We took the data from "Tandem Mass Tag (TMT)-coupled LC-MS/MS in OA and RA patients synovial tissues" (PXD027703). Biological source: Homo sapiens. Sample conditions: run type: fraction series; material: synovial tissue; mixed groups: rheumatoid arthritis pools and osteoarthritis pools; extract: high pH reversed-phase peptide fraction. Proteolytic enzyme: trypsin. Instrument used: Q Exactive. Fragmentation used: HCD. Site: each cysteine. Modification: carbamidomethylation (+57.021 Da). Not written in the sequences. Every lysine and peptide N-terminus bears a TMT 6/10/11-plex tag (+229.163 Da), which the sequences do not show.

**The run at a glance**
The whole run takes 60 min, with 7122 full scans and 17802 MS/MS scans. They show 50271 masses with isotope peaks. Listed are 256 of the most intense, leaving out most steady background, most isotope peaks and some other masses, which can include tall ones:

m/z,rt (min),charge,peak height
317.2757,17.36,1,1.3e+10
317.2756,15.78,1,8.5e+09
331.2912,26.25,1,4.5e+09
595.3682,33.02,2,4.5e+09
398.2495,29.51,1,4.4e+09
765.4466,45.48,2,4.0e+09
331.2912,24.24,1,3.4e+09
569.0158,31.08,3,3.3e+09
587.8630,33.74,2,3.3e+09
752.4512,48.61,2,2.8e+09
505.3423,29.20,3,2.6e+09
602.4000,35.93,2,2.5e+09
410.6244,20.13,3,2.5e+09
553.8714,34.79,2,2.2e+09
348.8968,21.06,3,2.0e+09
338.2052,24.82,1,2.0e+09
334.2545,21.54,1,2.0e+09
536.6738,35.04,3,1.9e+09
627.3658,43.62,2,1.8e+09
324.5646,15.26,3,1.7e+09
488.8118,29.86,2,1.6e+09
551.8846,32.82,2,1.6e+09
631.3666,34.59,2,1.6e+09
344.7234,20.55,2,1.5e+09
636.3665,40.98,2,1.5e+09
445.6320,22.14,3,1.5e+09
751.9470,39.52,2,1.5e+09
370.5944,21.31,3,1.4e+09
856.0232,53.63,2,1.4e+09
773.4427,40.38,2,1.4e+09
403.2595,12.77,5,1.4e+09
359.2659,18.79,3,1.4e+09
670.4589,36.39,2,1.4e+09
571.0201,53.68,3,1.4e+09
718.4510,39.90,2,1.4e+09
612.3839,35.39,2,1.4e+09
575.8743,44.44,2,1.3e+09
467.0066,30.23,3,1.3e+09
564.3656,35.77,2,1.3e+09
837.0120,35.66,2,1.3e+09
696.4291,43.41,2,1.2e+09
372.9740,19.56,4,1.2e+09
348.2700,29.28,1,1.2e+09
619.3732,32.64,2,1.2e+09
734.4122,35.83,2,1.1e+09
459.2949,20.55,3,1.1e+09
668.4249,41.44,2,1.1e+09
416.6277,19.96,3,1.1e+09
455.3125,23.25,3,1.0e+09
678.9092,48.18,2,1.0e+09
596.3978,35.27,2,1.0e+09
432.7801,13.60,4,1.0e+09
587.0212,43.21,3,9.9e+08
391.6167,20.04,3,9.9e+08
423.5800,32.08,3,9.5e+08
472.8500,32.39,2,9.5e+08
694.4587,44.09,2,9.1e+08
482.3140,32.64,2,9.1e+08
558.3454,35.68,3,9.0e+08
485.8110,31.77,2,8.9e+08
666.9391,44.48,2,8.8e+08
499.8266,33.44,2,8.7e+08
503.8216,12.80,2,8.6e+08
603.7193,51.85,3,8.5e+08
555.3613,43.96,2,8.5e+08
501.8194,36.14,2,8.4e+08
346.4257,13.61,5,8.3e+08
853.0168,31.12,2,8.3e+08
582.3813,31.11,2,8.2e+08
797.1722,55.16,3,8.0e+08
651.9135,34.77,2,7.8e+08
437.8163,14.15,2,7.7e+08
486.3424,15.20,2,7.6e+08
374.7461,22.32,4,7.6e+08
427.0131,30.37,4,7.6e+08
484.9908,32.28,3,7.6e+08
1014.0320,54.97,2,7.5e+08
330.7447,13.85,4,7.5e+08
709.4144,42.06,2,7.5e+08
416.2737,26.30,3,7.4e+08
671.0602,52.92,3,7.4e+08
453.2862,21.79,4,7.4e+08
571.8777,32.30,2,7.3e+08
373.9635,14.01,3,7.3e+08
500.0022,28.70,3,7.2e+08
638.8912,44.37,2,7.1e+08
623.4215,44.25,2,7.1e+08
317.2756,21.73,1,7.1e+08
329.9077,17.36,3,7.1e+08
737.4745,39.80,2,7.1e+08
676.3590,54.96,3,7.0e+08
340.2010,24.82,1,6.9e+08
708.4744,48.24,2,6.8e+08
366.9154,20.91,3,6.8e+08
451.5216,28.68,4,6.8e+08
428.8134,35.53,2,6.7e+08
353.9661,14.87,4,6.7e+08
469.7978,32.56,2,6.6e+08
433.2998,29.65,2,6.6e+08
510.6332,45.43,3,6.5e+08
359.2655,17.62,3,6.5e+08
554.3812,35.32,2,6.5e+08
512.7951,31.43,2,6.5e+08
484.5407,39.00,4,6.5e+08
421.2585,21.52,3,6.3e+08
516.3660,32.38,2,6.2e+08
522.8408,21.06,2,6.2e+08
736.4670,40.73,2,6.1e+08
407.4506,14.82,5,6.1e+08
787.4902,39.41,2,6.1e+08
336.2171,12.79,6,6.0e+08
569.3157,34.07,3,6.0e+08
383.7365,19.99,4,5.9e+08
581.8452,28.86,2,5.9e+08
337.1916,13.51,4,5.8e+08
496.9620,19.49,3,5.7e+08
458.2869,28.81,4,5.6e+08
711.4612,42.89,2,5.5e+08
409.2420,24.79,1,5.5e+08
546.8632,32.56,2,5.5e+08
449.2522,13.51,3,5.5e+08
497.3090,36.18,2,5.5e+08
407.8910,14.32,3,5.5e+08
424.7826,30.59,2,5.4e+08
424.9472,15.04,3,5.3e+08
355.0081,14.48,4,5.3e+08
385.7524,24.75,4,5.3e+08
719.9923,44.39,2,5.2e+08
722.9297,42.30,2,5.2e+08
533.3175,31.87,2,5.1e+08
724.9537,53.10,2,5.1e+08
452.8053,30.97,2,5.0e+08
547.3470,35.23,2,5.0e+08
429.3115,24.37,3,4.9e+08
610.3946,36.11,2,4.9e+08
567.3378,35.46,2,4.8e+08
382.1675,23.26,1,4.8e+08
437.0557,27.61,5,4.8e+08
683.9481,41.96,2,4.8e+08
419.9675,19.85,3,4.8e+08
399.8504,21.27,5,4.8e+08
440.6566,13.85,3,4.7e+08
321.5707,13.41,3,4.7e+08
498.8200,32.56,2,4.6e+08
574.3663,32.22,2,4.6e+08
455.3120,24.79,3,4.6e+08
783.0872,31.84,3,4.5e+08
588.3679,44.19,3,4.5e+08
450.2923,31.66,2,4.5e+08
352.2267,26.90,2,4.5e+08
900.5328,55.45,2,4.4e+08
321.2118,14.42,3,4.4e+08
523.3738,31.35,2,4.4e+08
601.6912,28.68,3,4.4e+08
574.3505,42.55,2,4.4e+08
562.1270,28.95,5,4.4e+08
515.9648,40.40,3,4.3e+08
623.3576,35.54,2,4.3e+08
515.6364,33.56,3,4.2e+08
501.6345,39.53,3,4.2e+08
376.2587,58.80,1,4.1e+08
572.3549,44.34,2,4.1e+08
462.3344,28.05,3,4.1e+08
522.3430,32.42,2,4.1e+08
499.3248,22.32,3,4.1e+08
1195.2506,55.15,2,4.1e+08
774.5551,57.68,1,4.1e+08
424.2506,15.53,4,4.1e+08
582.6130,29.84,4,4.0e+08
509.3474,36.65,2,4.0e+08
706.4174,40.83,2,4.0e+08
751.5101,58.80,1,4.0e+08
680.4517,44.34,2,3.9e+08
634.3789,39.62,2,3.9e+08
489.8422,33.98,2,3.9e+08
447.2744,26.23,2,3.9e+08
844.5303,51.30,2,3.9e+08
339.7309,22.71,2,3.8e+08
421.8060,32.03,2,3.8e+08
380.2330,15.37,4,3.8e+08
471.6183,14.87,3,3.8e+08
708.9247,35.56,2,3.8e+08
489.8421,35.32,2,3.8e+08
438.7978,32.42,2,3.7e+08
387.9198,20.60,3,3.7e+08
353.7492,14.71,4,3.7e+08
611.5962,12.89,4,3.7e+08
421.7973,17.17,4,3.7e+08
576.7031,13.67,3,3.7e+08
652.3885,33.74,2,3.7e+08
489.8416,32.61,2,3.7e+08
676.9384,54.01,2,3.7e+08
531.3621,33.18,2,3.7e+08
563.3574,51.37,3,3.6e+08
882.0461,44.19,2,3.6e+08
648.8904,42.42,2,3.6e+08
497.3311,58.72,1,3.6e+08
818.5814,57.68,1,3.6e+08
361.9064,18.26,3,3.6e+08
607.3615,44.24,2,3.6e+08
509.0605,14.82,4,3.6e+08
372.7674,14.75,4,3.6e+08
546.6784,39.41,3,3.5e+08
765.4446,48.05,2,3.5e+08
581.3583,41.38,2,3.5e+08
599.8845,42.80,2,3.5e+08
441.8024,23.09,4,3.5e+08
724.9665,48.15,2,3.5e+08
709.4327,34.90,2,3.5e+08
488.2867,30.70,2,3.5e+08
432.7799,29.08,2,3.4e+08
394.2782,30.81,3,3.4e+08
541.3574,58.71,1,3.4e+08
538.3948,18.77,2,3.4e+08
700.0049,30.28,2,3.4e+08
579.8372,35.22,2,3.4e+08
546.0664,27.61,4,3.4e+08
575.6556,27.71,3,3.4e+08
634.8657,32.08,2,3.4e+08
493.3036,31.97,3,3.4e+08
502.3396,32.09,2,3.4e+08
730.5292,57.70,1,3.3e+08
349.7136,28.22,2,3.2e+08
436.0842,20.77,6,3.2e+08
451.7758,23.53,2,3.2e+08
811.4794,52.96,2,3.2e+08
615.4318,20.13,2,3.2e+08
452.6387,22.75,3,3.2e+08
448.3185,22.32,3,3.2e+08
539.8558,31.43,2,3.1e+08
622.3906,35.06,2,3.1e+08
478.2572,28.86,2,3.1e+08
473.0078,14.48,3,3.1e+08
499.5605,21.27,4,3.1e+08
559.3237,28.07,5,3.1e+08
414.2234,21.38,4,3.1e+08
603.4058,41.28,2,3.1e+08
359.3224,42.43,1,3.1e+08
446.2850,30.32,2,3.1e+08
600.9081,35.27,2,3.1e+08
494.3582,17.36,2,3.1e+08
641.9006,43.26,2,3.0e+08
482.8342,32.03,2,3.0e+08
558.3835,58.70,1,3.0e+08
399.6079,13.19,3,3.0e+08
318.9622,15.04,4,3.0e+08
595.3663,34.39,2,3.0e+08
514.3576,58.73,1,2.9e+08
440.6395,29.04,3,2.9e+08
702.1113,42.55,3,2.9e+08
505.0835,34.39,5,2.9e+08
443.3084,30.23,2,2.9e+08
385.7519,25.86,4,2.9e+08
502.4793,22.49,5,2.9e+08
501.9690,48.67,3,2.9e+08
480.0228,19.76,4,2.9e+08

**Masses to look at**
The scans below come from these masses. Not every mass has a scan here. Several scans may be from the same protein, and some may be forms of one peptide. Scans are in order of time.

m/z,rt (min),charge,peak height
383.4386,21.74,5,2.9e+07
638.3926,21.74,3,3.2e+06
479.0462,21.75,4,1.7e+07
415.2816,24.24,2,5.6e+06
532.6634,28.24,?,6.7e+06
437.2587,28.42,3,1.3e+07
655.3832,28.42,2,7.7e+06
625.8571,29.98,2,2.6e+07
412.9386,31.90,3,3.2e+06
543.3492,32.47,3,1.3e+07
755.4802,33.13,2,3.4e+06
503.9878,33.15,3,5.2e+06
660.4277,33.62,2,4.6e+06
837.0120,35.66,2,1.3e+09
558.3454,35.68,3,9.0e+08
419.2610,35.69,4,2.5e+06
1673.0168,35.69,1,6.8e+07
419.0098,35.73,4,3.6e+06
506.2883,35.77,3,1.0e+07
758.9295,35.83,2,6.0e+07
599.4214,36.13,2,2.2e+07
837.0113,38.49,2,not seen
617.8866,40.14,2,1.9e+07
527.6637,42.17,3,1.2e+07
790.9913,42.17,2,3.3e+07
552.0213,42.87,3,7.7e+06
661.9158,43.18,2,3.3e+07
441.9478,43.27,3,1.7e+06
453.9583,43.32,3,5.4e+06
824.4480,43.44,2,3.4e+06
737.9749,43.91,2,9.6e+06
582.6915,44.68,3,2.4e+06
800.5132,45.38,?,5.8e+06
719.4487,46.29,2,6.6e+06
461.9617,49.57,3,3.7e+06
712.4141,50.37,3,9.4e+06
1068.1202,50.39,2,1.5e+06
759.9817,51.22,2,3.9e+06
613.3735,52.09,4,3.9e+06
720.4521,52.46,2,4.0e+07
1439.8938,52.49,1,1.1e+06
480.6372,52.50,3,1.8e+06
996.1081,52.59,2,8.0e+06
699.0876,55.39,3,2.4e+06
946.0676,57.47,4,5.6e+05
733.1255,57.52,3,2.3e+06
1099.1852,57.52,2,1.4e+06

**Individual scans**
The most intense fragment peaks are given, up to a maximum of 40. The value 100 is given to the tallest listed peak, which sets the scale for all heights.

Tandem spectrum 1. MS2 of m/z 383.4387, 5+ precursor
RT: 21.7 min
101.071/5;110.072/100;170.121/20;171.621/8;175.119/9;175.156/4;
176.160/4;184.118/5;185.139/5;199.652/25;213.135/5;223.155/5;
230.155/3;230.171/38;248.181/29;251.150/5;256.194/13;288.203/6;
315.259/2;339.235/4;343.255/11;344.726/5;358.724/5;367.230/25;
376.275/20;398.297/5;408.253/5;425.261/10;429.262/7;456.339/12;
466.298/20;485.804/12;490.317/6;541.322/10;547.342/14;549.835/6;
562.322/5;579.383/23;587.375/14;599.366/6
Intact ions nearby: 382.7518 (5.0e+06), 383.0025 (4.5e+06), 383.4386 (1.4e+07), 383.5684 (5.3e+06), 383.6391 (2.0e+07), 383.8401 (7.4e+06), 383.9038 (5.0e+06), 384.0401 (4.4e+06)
Peak labels:
ion	m/z
y1	376.275
y2	490.317
y3	587.375
y5(2+)	429.262
y6(2+)	485.804
y7(2+)	549.835
y8(2+)	599.366
b1	367.230
b1(2+)	184.118
b2	466.298
b3	579.383
b4(2+)	358.724
b5(2+)	408.253
y7-NH3(2+)	541.322
a1	339.235
internal LH-CO	223.155
internal LH	251.150
immonium Q	101.071
immonium H	110.072
cleaved tag	230.171
Top candidate: HVLHVQLNRPNK
Conf.: 99%

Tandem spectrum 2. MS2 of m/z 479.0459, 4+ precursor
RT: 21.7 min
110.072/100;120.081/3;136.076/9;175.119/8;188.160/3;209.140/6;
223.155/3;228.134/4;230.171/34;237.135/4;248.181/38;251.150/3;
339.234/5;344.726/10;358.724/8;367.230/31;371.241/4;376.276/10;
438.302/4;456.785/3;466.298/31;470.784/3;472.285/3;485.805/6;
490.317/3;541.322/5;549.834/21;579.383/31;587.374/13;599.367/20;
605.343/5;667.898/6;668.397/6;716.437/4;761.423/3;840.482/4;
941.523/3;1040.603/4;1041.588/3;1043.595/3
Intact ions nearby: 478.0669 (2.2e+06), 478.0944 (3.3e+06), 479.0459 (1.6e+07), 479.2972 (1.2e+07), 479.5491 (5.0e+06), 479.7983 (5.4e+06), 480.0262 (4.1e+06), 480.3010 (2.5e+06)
Same neutral mass as scan 1, in a different charge state and at about the same time. The peaks in common include scan 1's b3, b4(2+), y1, y2, y3, y6(2+), y7(2+) and y8(2+).
Peak labels:
ion	m/z
y1	376.276
y2	490.317
y3	587.374
y6(2+)	485.805
y7(2+)	549.834
y8(2+)	599.367
y9(2+)	667.898
b1	367.230
b2	466.298
b3	579.383
b4	716.437
b4(2+)	358.724
b6(2+)	472.285
y5-NH3	840.482
y7-NH3(2+)	541.322
a1	339.234
a2	438.302
internal HV-CO	209.140
internal LH-CO	223.155
internal VQ	228.134
internal HV	237.135
internal LH	251.150
immonium H	110.072
cleaved tag	230.171
y9(2+) 13C	668.397
Top candidate: HVLHVQLNRPNK
Conf.: 99%

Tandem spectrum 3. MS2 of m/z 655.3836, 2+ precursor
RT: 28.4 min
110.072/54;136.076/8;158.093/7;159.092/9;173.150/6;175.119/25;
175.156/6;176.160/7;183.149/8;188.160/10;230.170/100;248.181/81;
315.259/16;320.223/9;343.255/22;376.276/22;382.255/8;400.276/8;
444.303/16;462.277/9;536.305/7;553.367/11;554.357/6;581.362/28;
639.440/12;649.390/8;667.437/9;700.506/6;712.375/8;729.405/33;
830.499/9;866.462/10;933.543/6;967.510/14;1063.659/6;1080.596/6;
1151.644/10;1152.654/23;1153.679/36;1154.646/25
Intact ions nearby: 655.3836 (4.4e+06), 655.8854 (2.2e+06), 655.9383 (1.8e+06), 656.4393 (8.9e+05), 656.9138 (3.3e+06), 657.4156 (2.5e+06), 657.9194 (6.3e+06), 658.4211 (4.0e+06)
Peak labels:
ion	m/z
y1	175.119
y6	729.405
y7	866.462
y8	967.510
b1	343.255
b2	444.303
b3	581.362
y1-NH3	158.093
y6-NH3	712.375
a1	315.259
a3	553.367
immonium H	110.072
immonium W	159.092
cleaved tag	230.170
Top candidate: LTHPITGWR
Conf.: 99%

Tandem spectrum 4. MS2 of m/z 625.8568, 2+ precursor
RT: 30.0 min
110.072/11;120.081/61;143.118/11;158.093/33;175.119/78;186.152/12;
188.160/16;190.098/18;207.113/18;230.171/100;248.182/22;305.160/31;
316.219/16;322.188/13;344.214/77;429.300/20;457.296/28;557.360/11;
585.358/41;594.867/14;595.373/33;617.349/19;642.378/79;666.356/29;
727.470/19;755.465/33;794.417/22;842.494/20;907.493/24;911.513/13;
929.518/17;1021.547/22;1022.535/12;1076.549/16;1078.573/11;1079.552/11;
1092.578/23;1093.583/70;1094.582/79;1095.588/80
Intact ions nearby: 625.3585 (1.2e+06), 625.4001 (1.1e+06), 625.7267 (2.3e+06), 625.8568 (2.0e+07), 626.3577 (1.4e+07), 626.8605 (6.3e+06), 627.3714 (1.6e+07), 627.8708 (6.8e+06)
Peak labels:
ion	m/z
y1	175.119
y2	322.188
y6	666.356
y7	794.417
y8	907.493
b1	344.214
b2	457.296
b3	585.358
b4	642.378
b5	755.465
b6	842.494
b7	929.518
y1-NH3	158.093
y2-NH3	305.160
b7-H2O	911.513
a1	316.219
a2	429.300
a3	557.360
a5	727.470
precursor-NH3(2+)	617.349
immonium F	120.081
cleaved tag	230.171
Top candidate: NLQGISSFR
Conf.: 99%

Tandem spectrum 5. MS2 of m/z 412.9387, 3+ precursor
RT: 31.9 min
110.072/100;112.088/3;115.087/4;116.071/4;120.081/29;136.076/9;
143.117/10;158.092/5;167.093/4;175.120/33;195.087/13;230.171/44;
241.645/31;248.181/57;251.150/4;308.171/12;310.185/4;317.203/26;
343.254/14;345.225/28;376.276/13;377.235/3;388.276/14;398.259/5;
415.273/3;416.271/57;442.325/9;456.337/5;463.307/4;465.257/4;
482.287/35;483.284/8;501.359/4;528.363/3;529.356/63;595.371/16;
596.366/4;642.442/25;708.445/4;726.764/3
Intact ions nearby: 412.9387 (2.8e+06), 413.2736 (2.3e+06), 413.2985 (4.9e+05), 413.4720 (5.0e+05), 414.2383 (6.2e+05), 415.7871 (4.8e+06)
Peak labels:
ion	m/z
y1	175.120
y3	345.225
y4	482.287
y4(2+)	241.645
y5	595.371
b1	317.203
b2	416.271
b3	529.356
b4	642.442
y1-NH3	158.092
y4-NH3	465.257
b2-H2O	398.259
a2	388.276
a3	501.359
internal HG-CO	167.093
internal HG	195.087
internal LH	251.150
internal LHG	308.171
immonium H	110.072
immonium R-NH3	112.088
cleaved tag	230.171
Top candidate: SVLLLHGIR
Conf.: 99%

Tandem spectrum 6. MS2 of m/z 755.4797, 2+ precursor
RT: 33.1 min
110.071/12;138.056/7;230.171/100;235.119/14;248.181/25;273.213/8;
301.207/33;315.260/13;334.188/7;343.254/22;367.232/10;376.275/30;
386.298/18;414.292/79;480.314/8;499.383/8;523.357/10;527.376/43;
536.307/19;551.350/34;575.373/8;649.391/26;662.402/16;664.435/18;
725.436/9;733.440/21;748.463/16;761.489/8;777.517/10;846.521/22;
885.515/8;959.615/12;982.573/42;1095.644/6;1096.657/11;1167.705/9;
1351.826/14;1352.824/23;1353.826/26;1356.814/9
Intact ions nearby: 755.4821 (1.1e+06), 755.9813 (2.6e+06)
Peak labels:
ion	m/z
y1	376.275
y3	575.373
y4	662.402
y5	733.440
y6	846.521
y7	959.615
y9	1167.705
b1	343.254
b2	414.292
b3	551.350
b4	664.435
b5	777.517
a1	315.260
a2	386.298
a3	523.357
immonium H	110.071
cleaved tag	230.171
Top candidate: LAHLLASAQK
Conf.: 99%

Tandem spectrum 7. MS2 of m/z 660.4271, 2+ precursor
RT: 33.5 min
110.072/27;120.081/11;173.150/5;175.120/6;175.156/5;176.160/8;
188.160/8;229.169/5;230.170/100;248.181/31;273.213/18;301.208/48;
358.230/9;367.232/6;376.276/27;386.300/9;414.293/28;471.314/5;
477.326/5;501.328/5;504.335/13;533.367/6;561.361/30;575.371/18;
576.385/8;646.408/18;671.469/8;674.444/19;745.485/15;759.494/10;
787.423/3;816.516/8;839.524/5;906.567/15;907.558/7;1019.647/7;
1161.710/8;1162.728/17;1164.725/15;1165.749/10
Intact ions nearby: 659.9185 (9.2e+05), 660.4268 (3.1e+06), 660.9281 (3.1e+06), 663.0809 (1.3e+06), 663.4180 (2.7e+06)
Peak labels:
ion	m/z
y1	376.276
y2	504.335
y3	575.371
y4	646.408
y5	759.494
y6	906.567
y7	1019.647
b1	301.208
b2	414.293
b3	561.361
b4	674.444
b5	745.485
b6	816.516
a1	273.213
a2	386.300
a3	533.367
immonium F	120.081
cleaved tag	230.170
Top candidate: AIFLAAQK
Conf.: 99%

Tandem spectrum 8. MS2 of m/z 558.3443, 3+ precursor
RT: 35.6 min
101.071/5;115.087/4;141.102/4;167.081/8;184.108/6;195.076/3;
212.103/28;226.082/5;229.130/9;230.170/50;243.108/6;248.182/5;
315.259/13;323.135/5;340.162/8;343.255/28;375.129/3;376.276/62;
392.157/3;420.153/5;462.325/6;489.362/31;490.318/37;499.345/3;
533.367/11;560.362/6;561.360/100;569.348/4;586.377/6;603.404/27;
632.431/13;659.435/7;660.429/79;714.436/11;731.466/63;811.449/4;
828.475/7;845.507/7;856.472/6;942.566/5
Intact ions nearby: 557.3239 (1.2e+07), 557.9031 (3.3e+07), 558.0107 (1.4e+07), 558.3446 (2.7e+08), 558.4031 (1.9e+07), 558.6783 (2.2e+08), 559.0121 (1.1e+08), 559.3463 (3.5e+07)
Peak labels:
ion	m/z
y1	376.276
y2	489.362
y3	603.404
y5	845.507
b1	343.255
b2	490.318
b3	561.360
b4	660.429
b5	731.466
b7	942.566
y3-NH3	586.377
y4-NH3	714.436
y5-NH3	828.475
a1	315.259
a2	462.325
a3	533.367
a4	632.431
internal PN-CO	184.108
internal PN	212.103
internal NQ	243.108
internal PNQ	340.162
immonium Q	101.071
cleaved tag	230.170
Top candidate: LFAVAPNQNLK
Conf.: 99%

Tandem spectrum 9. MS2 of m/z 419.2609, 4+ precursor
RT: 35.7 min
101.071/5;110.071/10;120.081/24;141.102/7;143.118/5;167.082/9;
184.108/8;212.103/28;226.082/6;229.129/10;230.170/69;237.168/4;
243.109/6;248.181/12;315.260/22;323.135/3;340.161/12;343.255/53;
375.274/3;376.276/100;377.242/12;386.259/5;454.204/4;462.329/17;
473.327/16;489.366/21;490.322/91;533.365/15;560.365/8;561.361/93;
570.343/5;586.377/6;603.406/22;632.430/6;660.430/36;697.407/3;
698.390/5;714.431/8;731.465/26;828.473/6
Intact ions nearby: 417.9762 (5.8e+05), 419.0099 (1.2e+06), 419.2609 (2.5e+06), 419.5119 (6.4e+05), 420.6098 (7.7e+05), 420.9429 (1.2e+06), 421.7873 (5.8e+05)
Peak labels:
ion	m/z
y1	376.276
y2	489.366
y3	603.406
b1	343.255
b2	490.322
b3	561.361
b4	660.430
b5	731.465
y3-NH3	586.377
y4-NH3	714.431
y5-NH3	828.473
a1	315.260
a2	462.329
a3	533.365
a4	632.430
internal PN-CO	184.108
internal PN	212.103
internal NQ	243.109
internal PNQ	340.161
internal PNQN	454.204
immonium Q	101.071
immonium F	120.081
cleaved tag	230.170
Top candidate: LFAVAPNQNLK picked at isotope +1
Conf.: 99%

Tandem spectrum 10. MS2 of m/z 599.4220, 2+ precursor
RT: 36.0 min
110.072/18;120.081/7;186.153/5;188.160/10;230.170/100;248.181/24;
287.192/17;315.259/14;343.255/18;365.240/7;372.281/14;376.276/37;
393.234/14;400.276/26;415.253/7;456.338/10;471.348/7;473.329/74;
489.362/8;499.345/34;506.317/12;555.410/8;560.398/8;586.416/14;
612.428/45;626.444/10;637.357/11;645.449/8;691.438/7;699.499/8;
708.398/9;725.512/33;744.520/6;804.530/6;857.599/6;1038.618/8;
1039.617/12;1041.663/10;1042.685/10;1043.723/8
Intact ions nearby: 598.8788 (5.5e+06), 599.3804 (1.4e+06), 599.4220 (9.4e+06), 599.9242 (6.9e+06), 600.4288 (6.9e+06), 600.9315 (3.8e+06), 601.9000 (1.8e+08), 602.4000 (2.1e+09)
Peak labels:
ion	m/z
y1	376.276
y2	473.329
y3	586.416
y4	699.499
b1	287.192
b2	400.276
b3	499.345
b4	612.428
b5	725.512
a2	372.281
a3	471.348
cleaved tag	230.170
Top candidate: GLVLLPK
Conf.: 99%

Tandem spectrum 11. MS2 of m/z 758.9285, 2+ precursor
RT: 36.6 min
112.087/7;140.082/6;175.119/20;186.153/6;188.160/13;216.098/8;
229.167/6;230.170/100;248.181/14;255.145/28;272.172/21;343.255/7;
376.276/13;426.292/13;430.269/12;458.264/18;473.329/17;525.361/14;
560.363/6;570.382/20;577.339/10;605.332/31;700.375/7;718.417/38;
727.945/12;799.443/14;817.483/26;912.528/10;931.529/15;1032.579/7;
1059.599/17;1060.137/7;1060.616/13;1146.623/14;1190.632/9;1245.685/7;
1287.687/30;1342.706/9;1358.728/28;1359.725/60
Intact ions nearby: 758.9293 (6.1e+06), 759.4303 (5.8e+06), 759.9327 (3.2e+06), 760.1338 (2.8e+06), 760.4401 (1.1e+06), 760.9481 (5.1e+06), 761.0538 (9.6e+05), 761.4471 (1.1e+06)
Peak labels:
ion	m/z
y1	175.119
y2	272.172
y6	700.375
y7	799.443
y8	912.528
y9	1059.599
y10	1190.632
b2	458.264
b3	605.332
b4	718.417
b5	817.483
b6	931.529
b7	1032.579
b8	1146.623
b9	1245.685
y2-NH3	255.145
a2	430.269
a3	577.339
internal NT	216.098
immonium R-NH3	112.087
cleaved tag	230.170
Top candidate: PMFIVNTNVPR
Conf.: 99%

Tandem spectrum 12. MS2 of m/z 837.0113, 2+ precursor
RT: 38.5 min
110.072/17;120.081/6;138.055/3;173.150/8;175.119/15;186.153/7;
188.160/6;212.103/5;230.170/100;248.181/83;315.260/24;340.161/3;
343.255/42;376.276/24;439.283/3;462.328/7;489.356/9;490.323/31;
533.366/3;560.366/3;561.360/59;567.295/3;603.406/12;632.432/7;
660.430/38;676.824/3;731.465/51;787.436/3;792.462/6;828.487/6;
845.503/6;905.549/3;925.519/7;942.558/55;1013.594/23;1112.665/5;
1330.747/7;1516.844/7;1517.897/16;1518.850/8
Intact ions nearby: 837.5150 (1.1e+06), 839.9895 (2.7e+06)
The same neutral mass as scan 8, in a different charge state, but 3 min later. The peaks in common include scan 8's b3, b4, b5, b7, y1, y2, y3 and y5.
Peak labels:
ion	m/z
y1	376.276
y2	489.356
y3	603.406
y5	845.503
y7	1013.594
y8	1112.665
b1	343.255
b2	490.323
b3	561.360
b4	660.430
b5	731.465
b7	942.558
a1	315.260
a2	462.328
a3	533.366
a4	632.432
internal PN	212.103
internal PNQ	340.161
immonium F	120.081
cleaved tag	230.170
Top candidate: LFAVAPNQNLK
Conf.: 99%

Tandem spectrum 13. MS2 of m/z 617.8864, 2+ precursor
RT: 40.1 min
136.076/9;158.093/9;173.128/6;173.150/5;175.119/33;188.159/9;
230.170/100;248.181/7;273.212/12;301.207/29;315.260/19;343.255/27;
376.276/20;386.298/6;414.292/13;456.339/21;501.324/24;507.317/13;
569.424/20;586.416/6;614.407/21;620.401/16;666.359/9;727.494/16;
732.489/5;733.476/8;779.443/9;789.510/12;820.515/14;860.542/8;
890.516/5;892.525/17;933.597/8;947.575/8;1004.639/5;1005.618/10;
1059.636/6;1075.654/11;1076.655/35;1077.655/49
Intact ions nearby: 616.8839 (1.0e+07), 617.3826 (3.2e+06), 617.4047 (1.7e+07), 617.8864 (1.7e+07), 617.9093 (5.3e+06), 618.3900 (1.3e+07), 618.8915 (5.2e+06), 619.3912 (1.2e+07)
Peak labels:
ion	m/z
y1	175.119
y6	666.359
y7	779.443
y8	892.525
b1	343.255
b2	456.339
b3	569.424
b4	732.489
b5	789.510
b6	860.542
b7	947.575
y1-NH3	158.093
a1	315.260
immonium Y	136.076
cleaved tag	230.170
Top candidate: LLIYGASIR
Conf.: 90%

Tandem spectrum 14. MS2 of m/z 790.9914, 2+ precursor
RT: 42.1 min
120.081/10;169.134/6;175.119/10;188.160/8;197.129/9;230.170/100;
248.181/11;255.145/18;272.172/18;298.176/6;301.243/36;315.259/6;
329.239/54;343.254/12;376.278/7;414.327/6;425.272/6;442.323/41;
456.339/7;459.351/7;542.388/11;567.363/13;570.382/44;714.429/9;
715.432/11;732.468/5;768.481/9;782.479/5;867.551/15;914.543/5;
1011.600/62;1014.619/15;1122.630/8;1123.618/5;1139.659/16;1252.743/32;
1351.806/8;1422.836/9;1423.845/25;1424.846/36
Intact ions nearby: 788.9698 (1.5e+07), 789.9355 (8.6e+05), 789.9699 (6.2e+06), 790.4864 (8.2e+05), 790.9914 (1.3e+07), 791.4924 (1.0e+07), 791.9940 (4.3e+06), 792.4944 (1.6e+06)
Peak labels:
ion	m/z
y1	175.119
y2	272.172
y5	567.363
y6	714.429
y8	914.543
y9	1011.600
y10	1139.659
y11	1252.743
b1	329.239
b2	442.323
b3	570.382
b5	768.481
b6	867.551
b7	1014.619
y2-NH3	255.145
y10-NH3	1122.630
a1	301.243
a2	414.327
a3	542.388
precursor-NH3(2+)	782.479
internal PV-CO	169.134
internal PV	197.129
internal PTV	298.176
immonium F	120.081
cleaved tag	230.170
Top candidate: VLQPTVFPVVPR
Conf.: 99%

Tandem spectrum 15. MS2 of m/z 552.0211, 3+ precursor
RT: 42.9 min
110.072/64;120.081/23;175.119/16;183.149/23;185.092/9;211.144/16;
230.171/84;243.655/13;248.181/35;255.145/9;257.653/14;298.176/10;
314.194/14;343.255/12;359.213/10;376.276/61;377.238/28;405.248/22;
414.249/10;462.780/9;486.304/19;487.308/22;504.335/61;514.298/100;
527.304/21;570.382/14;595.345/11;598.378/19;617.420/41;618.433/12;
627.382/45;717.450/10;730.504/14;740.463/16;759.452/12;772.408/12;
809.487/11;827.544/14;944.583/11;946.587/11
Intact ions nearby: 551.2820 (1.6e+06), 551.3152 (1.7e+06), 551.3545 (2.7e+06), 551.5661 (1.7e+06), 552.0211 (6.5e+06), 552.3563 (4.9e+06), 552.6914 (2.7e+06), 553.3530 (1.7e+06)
Peak labels:
ion	m/z
y1	376.276
y2	504.335
y3	617.420
y4	730.504
b1	377.238
b2	514.298
b2(2+)	257.653
b3	627.382
b3(2+)	314.194
b4	740.463
b5(2+)	414.249
b6(2+)	462.780
y2-NH3	487.308
b5-H2O	809.487
b5-H2O(2+)	405.248
a2	486.304
internal PL-CO	183.149
internal SP	185.092
internal PL	211.144
internal ISP	298.176
immonium H	110.072
immonium F	120.081
cleaved tag	230.171
Top candidate: FHLISPLIQK
Conf.: 99%

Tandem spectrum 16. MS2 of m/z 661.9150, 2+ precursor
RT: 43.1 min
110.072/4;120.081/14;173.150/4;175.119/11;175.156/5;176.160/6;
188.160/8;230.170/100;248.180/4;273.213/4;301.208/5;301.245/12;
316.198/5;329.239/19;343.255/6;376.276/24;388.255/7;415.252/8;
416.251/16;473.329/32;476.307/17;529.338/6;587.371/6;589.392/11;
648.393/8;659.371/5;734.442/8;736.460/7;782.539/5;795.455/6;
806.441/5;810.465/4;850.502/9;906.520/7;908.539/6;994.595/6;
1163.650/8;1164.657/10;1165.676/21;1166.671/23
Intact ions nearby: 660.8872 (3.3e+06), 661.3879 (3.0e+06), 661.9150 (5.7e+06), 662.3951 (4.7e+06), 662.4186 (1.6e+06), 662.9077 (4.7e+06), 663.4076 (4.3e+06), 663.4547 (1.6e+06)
Peak labels:
ion	m/z
y1	376.276
y2	473.329
y3	587.371
y4	734.442
y6	994.595
b1	329.239
b2	476.307
b3	589.392
b4	736.460
b5	850.502
a1	301.245
immonium F	120.081
cleaved tag	230.170
Top candidate: VFIFNPK
Conf.: 99%

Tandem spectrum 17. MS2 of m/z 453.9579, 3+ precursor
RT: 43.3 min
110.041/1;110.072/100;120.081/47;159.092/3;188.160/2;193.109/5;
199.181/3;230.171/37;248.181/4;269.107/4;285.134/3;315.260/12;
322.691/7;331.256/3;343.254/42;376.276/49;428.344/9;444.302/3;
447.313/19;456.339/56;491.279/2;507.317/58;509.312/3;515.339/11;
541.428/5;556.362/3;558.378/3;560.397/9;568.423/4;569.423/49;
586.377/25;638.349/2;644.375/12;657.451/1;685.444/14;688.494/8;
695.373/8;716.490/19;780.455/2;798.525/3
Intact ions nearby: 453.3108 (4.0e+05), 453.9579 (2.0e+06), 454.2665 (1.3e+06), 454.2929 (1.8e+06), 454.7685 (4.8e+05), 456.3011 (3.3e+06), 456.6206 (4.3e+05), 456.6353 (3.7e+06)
Peak labels:
ion	m/z
y1	376.276
y2	507.317
y3	644.375
y3(2+)	322.691
y6(2+)	509.312
b1	343.254
b2	456.339
b3	569.423
b4	716.490
a1	315.260
a2	428.344
a3	541.428
a4	688.494
internal HM	269.107
internal FH	285.134
immonium H	110.072
immonium F	120.081
cleaved tag	230.171
Top candidate: ILLFHMK
Conf.: 98%

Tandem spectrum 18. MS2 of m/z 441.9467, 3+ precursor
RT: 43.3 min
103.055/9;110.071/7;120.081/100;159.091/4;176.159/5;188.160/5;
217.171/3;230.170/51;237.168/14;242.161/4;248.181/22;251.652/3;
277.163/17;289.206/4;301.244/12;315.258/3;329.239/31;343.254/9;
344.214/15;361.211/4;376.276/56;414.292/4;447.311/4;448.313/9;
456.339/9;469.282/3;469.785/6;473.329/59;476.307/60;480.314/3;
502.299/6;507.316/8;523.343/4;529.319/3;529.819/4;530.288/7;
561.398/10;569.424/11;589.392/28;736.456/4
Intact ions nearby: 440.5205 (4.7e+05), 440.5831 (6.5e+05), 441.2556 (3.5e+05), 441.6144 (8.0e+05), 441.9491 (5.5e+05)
Peak labels:
ion	m/z
y1	376.276
y2	473.329
y2(2+)	237.168
b1	329.239
b2	476.307
b3	589.392
b4	736.456
a1	301.244
a2	448.313
a3	561.398
immonium F	120.081
cleaved tag	230.170
Top candidate: VFIFNPK picked at isotope +1
Conf.: 99%

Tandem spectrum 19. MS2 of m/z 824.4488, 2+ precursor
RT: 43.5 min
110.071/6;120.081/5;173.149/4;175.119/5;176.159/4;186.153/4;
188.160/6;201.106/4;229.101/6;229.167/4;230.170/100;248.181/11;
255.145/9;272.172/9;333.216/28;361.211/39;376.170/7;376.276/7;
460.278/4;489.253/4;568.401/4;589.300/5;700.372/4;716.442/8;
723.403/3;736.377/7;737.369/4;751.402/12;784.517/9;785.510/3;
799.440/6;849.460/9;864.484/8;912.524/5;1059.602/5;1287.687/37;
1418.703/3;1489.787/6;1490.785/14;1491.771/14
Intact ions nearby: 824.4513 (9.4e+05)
Relative to scan 11, the neutral mass is about 131.04 Da heavier. The peaks in common include scan 11's y1, y2, y6, y7, y8 and y9. Moved by the same mass: that scan's b2 to 589.300 (b3 here), b3 to 736.377 (b4 here), b4 to 849.460 (b5 here).
Peak labels:
ion	m/z
y1	175.119
y2	272.172
y6	700.372
y7	799.440
y8	912.524
y9	1059.602
y11	1287.687
b1	361.211
b3	589.300
b4	736.377
b5	849.460
y2-NH3	255.145
a1	333.216
internal PMF	376.170
internal PMFI	489.253
immonium F	120.081
cleaved tag	230.170
Top candidate: MPMFIVNTNVPR
Conf.: 99%

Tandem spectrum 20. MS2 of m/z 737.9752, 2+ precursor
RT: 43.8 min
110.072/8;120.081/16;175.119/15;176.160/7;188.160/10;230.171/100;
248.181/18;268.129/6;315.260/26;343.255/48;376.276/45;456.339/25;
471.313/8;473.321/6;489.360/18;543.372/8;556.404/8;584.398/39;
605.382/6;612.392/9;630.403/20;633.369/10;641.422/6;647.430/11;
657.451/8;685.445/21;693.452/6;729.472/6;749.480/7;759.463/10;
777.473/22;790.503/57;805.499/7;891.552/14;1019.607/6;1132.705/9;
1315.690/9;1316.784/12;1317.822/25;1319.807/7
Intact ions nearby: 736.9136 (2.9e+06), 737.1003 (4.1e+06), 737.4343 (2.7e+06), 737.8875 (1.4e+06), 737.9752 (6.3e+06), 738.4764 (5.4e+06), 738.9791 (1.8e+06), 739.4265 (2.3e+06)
Peak labels:
ion	m/z
y1	376.276
y2	489.360
y4	693.452
y5	790.503
y6	891.552
y7	1019.607
b1	343.255
b2	456.339
b3	584.398
b4	685.445
a1	315.260
a3	556.404
a4	657.451
immonium F	120.081
cleaved tag	230.171
Top candidate: LLQTPGFLK
Conf.: 99%
Probably co-isolated: VTLSFPSTLQTGTGTLK, 3+, precursor 737.10. Ions: b3 543.372, b4 630.403, y4 647.430, b5 777.473, y6 805.499

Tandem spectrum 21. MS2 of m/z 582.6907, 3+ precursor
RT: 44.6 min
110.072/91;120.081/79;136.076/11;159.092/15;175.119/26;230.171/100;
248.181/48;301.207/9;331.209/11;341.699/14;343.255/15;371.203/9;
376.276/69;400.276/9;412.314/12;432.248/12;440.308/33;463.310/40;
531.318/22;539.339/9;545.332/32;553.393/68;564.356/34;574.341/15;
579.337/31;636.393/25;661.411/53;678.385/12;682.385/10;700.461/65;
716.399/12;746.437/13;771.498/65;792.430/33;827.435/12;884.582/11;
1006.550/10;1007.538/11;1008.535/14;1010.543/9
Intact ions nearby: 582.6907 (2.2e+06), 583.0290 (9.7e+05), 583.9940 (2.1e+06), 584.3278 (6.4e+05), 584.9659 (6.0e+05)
Peak labels:
ion	m/z
y1	376.276
y2	463.310
y3	564.356
y4	661.411
y4(2+)	331.209
b2	440.308
b3	553.393
b4	700.461
b5	771.498
b6	884.582
a2	412.314
immonium F	120.081
cleaved tag	230.171
Top candidate: PIIFALSNPTSK
Conf.: 98%

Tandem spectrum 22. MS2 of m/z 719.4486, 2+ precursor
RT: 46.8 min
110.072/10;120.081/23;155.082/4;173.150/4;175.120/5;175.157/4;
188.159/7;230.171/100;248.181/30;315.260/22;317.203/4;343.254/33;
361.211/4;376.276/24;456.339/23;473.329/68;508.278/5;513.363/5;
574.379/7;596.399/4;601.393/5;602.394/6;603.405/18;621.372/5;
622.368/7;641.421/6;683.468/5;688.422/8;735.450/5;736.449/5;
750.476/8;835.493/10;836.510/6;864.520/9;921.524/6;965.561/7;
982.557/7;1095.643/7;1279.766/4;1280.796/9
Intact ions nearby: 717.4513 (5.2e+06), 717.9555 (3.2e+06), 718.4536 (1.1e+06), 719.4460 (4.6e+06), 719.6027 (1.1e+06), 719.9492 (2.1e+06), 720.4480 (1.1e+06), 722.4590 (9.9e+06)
Peak labels:
ion	m/z
y1	376.276
y2	473.329
y3	574.379
y4	688.422
y5	835.493
y6	982.557
y7	1095.643
b1	343.254
b2	456.339
b3	603.405
b4	750.476
b5	864.520
b6	965.561
a1	315.260
immonium F	120.081
cleaved tag	230.171
Top candidate: ILFFNTPK
Conf.: 99%

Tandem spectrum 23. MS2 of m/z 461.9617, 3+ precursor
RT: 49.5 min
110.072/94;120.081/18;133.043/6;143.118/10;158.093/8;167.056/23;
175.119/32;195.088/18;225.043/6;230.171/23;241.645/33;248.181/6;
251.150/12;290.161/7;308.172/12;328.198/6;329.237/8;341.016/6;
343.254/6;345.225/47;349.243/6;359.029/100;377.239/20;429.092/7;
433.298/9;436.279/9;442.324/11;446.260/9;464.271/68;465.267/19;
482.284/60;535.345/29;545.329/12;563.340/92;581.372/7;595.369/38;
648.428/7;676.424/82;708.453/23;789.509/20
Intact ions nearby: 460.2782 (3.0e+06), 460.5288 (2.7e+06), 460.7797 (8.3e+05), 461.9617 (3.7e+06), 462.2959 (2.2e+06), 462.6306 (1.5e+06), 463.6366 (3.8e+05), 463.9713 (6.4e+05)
Compared with scan 5, this peptide measures about 147.07 Da heavier. Recurring here: that scan's y1, y3, y4, y4(2+) and y5. Shifted by that mass: that scan's b1 to 464.271 (b2 here), b2 to 563.340 (b3 here), b3 to 676.424 (b4 here), b4 to 789.509 (b5 here).
Peak labels:
ion	m/z
y1	175.119
y3	345.225
y4	482.284
y4(2+)	241.645
y5	595.369
y6	708.453
b1	377.239
b2	464.271
b3	563.340
b4	676.424
b5	789.509
y1-NH3	158.093
y3-NH3	328.198
b2-H2O	446.260
b3-H2O	545.329
a1	349.243
a2	436.279
a3	535.345
a4	648.428
internal HG	195.088
internal LH	251.150
internal LHG	308.172
immonium H	110.072
immonium F	120.081
cleaved tag	230.171
Top candidate: FSVLLLHGIR
Conf.: 99%

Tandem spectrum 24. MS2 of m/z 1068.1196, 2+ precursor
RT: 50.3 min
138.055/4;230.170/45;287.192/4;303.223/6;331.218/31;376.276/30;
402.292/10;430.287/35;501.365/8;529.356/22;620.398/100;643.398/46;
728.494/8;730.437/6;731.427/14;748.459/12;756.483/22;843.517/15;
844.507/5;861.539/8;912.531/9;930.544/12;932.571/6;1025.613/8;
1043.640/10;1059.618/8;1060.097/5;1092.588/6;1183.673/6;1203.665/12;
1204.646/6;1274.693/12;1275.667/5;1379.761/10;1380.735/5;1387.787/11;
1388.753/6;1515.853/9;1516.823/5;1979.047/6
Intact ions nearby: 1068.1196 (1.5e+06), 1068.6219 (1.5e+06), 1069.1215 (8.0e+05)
Peak labels:
ion	m/z
y1	376.276
y3	620.398
y4	748.459
y5	861.539
y6	932.571
y10	1379.761
b1	331.218
b2	430.287
b3	529.356
b4	643.398
b5	756.483
b6	843.517
b7	930.544
b8	1043.640
b9	1203.665
b10	1274.693
b11	1387.787
b12	1515.853
y4-NH3	731.427
y5-NH3	844.507
b7-H2O	912.531
b8-H2O	1025.613
a1	303.223
a2	402.292
a3	501.365
precursor-NH3(2+)	1059.618
cleaved tag	230.170
Top candidate: TVVNISSLCALQPFK
Conf.: 99%

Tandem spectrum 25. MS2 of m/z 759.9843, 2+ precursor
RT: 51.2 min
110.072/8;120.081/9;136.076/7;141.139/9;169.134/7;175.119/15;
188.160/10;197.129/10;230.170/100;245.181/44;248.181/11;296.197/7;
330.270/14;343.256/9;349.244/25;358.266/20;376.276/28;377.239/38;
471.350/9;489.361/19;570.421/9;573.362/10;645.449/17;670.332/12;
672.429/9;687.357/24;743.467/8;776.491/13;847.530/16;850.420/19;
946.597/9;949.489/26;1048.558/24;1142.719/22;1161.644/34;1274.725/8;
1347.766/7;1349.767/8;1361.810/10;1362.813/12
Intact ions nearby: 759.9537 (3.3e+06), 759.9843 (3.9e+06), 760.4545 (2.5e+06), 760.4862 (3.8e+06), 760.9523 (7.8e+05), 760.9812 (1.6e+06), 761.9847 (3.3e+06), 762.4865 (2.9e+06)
Peak labels:
ion	m/z
y1	376.276
y2	489.361
y4	645.449
y5	776.491
y6	847.530
y7	946.597
y9	1142.719
b1	377.239
b3	573.362
b4	672.429
b5	743.467
y1-H2O	358.266
y2-H2O	471.350
y3-H2O	570.421
a1	349.244
internal PVV	296.197
immonium F	120.081
cleaved tag	230.170
Top candidate: FPVVAMGVLK
Conf.: 90%

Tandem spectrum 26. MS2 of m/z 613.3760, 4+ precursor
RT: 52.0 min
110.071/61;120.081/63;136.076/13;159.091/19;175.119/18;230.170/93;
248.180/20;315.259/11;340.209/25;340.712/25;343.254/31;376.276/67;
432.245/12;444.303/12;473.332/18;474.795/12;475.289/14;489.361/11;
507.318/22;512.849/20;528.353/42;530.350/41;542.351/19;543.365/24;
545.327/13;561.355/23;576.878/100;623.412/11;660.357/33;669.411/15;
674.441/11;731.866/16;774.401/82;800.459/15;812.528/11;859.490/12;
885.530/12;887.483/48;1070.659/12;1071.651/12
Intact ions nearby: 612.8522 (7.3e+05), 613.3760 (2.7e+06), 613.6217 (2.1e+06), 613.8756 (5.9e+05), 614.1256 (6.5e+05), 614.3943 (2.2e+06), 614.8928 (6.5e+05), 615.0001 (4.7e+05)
Peak labels:
ion	m/z
y1	376.276
y3	530.350
y4(2+)	444.303
y6(2+)	528.353
y7(2+)	576.878
b2	432.245
b3	545.327
b4	660.357
b5	774.401
b6	887.483
a6	859.490
cleaved tag	230.170
Top candidate: MALDNLLANLPPAKPGK
Conf.: 99%

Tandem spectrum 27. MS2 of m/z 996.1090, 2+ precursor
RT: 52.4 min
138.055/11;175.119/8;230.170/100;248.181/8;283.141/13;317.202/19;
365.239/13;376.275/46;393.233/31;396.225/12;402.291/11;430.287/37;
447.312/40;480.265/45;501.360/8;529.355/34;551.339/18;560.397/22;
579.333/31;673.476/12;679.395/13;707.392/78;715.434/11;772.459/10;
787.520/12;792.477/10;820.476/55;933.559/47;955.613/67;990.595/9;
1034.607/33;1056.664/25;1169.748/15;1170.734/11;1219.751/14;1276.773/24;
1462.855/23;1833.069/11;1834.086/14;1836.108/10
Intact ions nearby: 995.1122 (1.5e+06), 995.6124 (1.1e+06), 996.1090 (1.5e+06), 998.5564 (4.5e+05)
Peak labels:
ion	m/z
y1	175.119
y12	1219.751
y13	1276.773
y14	1462.855
b1	317.202
b2	430.287
b3	529.355
b4	715.434
b5	772.459
a2	402.291
a3	501.360
cleaved tag	230.170
Top candidate: SLVWGPGLQAAVVLPVR
Conf.: 90%
Probably co-isolated: YSVQLLTPANLLAK, 2+, precursor 995.11. Ions: y1 376.275, y2 447.312, b2 480.265, y3 560.397, b3 579.333, y4 673.476, b4 707.392, y5 787.520, b5 820.476, b6 933.559, y7 955.613, b7 1034.607, y8 1056.664, y9 1169.748

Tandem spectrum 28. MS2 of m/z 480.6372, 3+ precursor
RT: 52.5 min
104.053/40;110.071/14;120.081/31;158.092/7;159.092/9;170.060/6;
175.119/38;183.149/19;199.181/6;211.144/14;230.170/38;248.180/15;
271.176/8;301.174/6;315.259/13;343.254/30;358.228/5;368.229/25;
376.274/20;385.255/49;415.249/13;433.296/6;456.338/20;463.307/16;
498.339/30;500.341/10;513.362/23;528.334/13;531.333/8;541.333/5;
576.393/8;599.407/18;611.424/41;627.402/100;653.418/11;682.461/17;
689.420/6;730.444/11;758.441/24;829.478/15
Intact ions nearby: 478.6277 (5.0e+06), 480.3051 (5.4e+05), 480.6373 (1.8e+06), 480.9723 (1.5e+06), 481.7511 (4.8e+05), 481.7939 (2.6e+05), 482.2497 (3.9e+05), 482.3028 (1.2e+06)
Peak labels:
ion	m/z
y1	175.119
y3	385.255
y4	498.339
y5	611.424
y6	682.461
b1	343.254
b2	456.338
b3	513.362
b4	627.402
b5	758.441
b6	829.478
y1-NH3	158.092
y2-NH3	271.176
y3-NH3	368.229
a1	315.259
a4	599.407
a5	730.444
internal LP-CO	183.149
internal LP	211.144
immonium M	104.053
cleaved tag	230.170
Top candidate: LIGNMALLPIR
Conf.: 99%

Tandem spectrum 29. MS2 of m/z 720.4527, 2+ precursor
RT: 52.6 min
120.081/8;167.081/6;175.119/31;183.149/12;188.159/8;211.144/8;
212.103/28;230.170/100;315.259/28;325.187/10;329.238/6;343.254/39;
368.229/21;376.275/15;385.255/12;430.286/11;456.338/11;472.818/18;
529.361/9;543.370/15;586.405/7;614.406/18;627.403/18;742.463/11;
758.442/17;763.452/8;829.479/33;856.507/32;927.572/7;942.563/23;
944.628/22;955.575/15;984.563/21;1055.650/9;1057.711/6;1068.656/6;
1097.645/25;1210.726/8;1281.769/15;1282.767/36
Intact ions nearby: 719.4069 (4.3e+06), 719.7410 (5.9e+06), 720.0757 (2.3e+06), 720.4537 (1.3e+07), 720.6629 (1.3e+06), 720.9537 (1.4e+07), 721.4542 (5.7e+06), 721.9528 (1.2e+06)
Same neutral mass as scan 28, in a different charge state and at about the same time. The peaks in common include that scan's b1, b2, b4, b5, b6, y1 and y3.
Peak labels:
ion	m/z
y1	175.119
y3	385.255
y9	984.563
y10	1097.645
b1	343.254
b2	456.338
b4	627.403
b5	758.442
b6	829.479
b7	942.563
b8	1055.650
y3-NH3	368.229
a1	315.259
cleaved tag	230.170
Top candidate: LIGNMALLPIR
Conf.: 99%

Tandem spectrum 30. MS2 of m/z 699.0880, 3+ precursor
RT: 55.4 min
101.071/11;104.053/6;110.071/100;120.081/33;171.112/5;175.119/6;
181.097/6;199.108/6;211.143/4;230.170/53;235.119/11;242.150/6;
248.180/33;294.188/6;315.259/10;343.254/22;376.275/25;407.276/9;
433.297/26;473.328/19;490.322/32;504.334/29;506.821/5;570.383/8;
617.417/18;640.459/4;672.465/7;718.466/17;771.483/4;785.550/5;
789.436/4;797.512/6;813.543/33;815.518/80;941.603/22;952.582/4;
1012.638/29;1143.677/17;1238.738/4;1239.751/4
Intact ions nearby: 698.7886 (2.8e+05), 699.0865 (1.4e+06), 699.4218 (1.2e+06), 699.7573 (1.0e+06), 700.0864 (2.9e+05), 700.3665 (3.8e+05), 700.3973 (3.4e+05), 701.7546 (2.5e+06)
Peak labels:
ion	m/z
y1	376.275
y2	433.297
y3	504.334
y4	617.417
y5	718.466
y6	815.518
y7	952.582
b1	343.254
b2	490.322
b5	813.543
b6	941.603
b7	1012.638
b8	1143.677
y6-H2O	797.512
a1	315.259
a5	785.550
internal PT-CO	171.112
internal PT-H2O	181.097
internal PT	199.108
internal PL	211.143
internal HP	235.119
internal IQ	242.150
immonium Q	101.071
immonium M	104.053
immonium H	110.071
immonium F	120.081
cleaved tag	230.170
Top candidate: LFPLIQAMHPTLAGK
Conf.: 99%

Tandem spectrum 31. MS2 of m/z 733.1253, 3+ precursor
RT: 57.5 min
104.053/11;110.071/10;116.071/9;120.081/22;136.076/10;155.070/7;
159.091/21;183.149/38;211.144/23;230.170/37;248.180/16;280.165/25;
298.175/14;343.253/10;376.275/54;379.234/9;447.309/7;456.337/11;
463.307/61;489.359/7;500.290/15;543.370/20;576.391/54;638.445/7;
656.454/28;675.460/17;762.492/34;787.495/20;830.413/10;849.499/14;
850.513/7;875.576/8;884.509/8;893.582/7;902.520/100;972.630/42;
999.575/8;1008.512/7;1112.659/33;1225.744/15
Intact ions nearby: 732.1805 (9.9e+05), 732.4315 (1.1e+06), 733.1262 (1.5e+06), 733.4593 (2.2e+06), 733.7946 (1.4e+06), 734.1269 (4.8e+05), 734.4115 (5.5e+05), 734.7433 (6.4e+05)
Peak labels:
ion	m/z
y1	376.275
y2	463.307
y3	576.391
y4	675.460
y5	762.492
y6	875.576
y7	972.630
b1	343.253
b2	456.337
b3	543.370
b4	656.454
b5	787.495
b6	902.520
b7	999.575
b8	1112.659
b9	1225.744
b4-H2O	638.445
b6-H2O	884.509
internal PL-CO	183.149
internal PL	211.144
internal PLS-H2O	280.165
internal PLS	298.175
immonium M	104.053
cleaved tag	230.170
Top candidate: LLSLMDPLLPLSVLSK
Conf.: 99%

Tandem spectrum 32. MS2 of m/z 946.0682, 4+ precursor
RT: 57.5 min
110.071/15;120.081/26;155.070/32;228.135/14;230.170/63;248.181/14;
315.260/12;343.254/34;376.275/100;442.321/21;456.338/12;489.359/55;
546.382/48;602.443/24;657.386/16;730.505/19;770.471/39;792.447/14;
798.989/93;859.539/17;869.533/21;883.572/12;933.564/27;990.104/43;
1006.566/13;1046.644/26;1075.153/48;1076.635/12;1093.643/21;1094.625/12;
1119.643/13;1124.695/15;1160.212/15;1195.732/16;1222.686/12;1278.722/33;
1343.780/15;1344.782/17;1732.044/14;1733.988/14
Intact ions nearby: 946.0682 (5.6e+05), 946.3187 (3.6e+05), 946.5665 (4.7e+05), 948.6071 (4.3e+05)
Peak labels:
ion	m/z
y1	376.275
y2	489.359
y3	602.443
y4	730.505
y5	859.539
y7	1093.643
y10	1278.722
b4	657.386
b5	770.471
b6	869.533
b10(2+)	798.989
b13(2+)	933.564
b14(2+)	990.104
b15(2+)	1046.644
b16(2+)	1075.153
b17(2+)	1124.695
b18(2+)	1160.212
b19(2+)	1195.732
b23(2+)	1344.782
y7-NH3	1076.635
b9-NH3	1222.686
internal VQ	228.135
immonium F	120.081
cleaved tag	230.170
Top candidate: NLEAIVQEIKPTALIGVAAIGGAFSEQILK
Conf.: 99%

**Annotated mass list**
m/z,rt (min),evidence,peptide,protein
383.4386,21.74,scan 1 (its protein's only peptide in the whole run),HVLHVQLNRPNK,ECH1 (rests on one peptide)
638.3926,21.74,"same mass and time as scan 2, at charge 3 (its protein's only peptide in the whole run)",HVLHVQLNRPNK,ECH1 (rests on one peptide)
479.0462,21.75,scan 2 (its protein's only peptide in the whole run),HVLHVQLNRPNK,ECH1 (rests on one peptide)
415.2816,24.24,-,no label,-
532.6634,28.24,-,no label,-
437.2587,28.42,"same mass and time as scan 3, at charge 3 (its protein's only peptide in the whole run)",LTHPITGWR,LPCAT2 (rests on one peptide)
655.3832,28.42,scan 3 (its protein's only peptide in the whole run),LTHPITGWR,LPCAT2 (rests on one peptide)
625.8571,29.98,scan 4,NLQGISSFR,COL6A2
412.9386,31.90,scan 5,SVLLLHGIR,ABHD14B
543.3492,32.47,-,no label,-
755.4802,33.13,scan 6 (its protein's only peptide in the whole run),LAHLLASAQK,GOLGA2 (rests on one peptide)
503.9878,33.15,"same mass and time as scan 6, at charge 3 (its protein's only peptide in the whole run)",LAHLLASAQK,GOLGA2 (rests on one peptide)
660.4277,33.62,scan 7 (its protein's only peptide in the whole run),AIFLAAQK,MRPL11 (rests on one peptide)
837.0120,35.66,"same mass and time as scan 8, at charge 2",LFAVAPNQNLK,COL6A2
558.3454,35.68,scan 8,LFAVAPNQNLK,COL6A2
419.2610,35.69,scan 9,LFAVAPNQNLK picked at isotope +1,COL6A2
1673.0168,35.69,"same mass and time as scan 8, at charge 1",LFAVAPNQNLK,COL6A2
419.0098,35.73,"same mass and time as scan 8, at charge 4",LFAVAPNQNLK,COL6A2
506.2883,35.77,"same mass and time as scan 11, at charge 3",PMFIVNTNVPR,MIF
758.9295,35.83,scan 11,PMFIVNTNVPR,MIF
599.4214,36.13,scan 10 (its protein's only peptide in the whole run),GLVLLPK,CORO7 (rests on one peptide)
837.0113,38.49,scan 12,LFAVAPNQNLK,COL6A2
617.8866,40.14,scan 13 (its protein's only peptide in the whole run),LLIYGASIR,IGKV3D-15 (rests on one peptide)
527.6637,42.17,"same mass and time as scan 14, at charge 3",VLQPTVFPVVPR,ACSL1
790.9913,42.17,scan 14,VLQPTVFPVVPR,ACSL1
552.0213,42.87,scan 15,FHLISPLIQK,NRDC
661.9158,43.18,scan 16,VFIFNPK,KLHL41
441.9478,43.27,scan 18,VFIFNPK picked at isotope +1,KLHL41
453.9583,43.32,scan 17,ILLFHMK,COL6A2 (or a close relative)
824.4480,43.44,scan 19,MPMFIVNTNVPR,MIF
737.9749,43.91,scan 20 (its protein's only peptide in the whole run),LLQTPGFLK,DERL3 (rests on one peptide)
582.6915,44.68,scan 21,PIIFALSNPTSK,ME1 (or a close relative)
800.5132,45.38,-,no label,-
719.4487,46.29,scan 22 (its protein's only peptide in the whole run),ILFFNTPK,PSMD8 (rests on one peptide)
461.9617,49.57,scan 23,FSVLLLHGIR,ABHD14B
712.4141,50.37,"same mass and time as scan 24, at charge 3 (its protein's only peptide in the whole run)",TVVNISSLCALQPFK,SPR (rests on one peptide)
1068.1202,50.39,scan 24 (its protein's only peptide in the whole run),TVVNISSLCALQPFK,SPR (rests on one peptide)
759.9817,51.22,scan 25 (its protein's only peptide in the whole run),FPVVAMGVLK,NELFCD (rests on one peptide)
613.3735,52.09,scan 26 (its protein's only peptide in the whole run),MALDNLLANLPPAKPGK,GAPVD1 (rests on one peptide)
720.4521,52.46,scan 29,LIGNMALLPIR,ARPC3
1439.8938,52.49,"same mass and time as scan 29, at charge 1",LIGNMALLPIR,ARPC3
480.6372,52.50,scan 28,LIGNMALLPIR,ARPC3
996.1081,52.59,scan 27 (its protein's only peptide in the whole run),SLVWGPGLQAAVVLPVR,POGLUT3 (rests on one peptide)
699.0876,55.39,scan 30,LFPLIQAMHPTLAGK,PABPC1 (or a close relative)
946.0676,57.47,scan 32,NLEAIVQEIKPTALIGVAAIGGAFSEQILK,ME1
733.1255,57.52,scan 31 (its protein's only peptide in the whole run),LLSLMDPLLPLSVLSK,LIPE (rests on one peptide)
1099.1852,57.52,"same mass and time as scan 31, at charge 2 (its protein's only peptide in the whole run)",LLSLMDPLLPLSVLSK,LIPE (rests on one peptide)

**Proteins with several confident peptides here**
- Scans 4, 8, 9, 12 and 17: 3 peptides of Collagen alpha-2(VI) chain (COL6A2, P12110). These scans cover residues 65-71, 121-129 and 187-197 of its 1019 residues. 1 of the peptides could also come from a close relative.
- Scans 5 and 23: 2 peptides of Putative protein-lysine deacylase ABHD14B (ABHD14B, Q96IU4). These scans cover residues 33-42 of its 210 residues.
- Scans 11 and 19: 2 peptides of Macrophage migration inhibitory factor (MIF, P14174). These scans cover residues 1-12 of its 115 residues.
- Scans 21 and 32: 2 peptides of NADP-dependent malic enzyme (ME1, P48163). These scans cover residues 363-392 and 401-412 of its 572 residues. 1 of the peptides could also come from a close relative.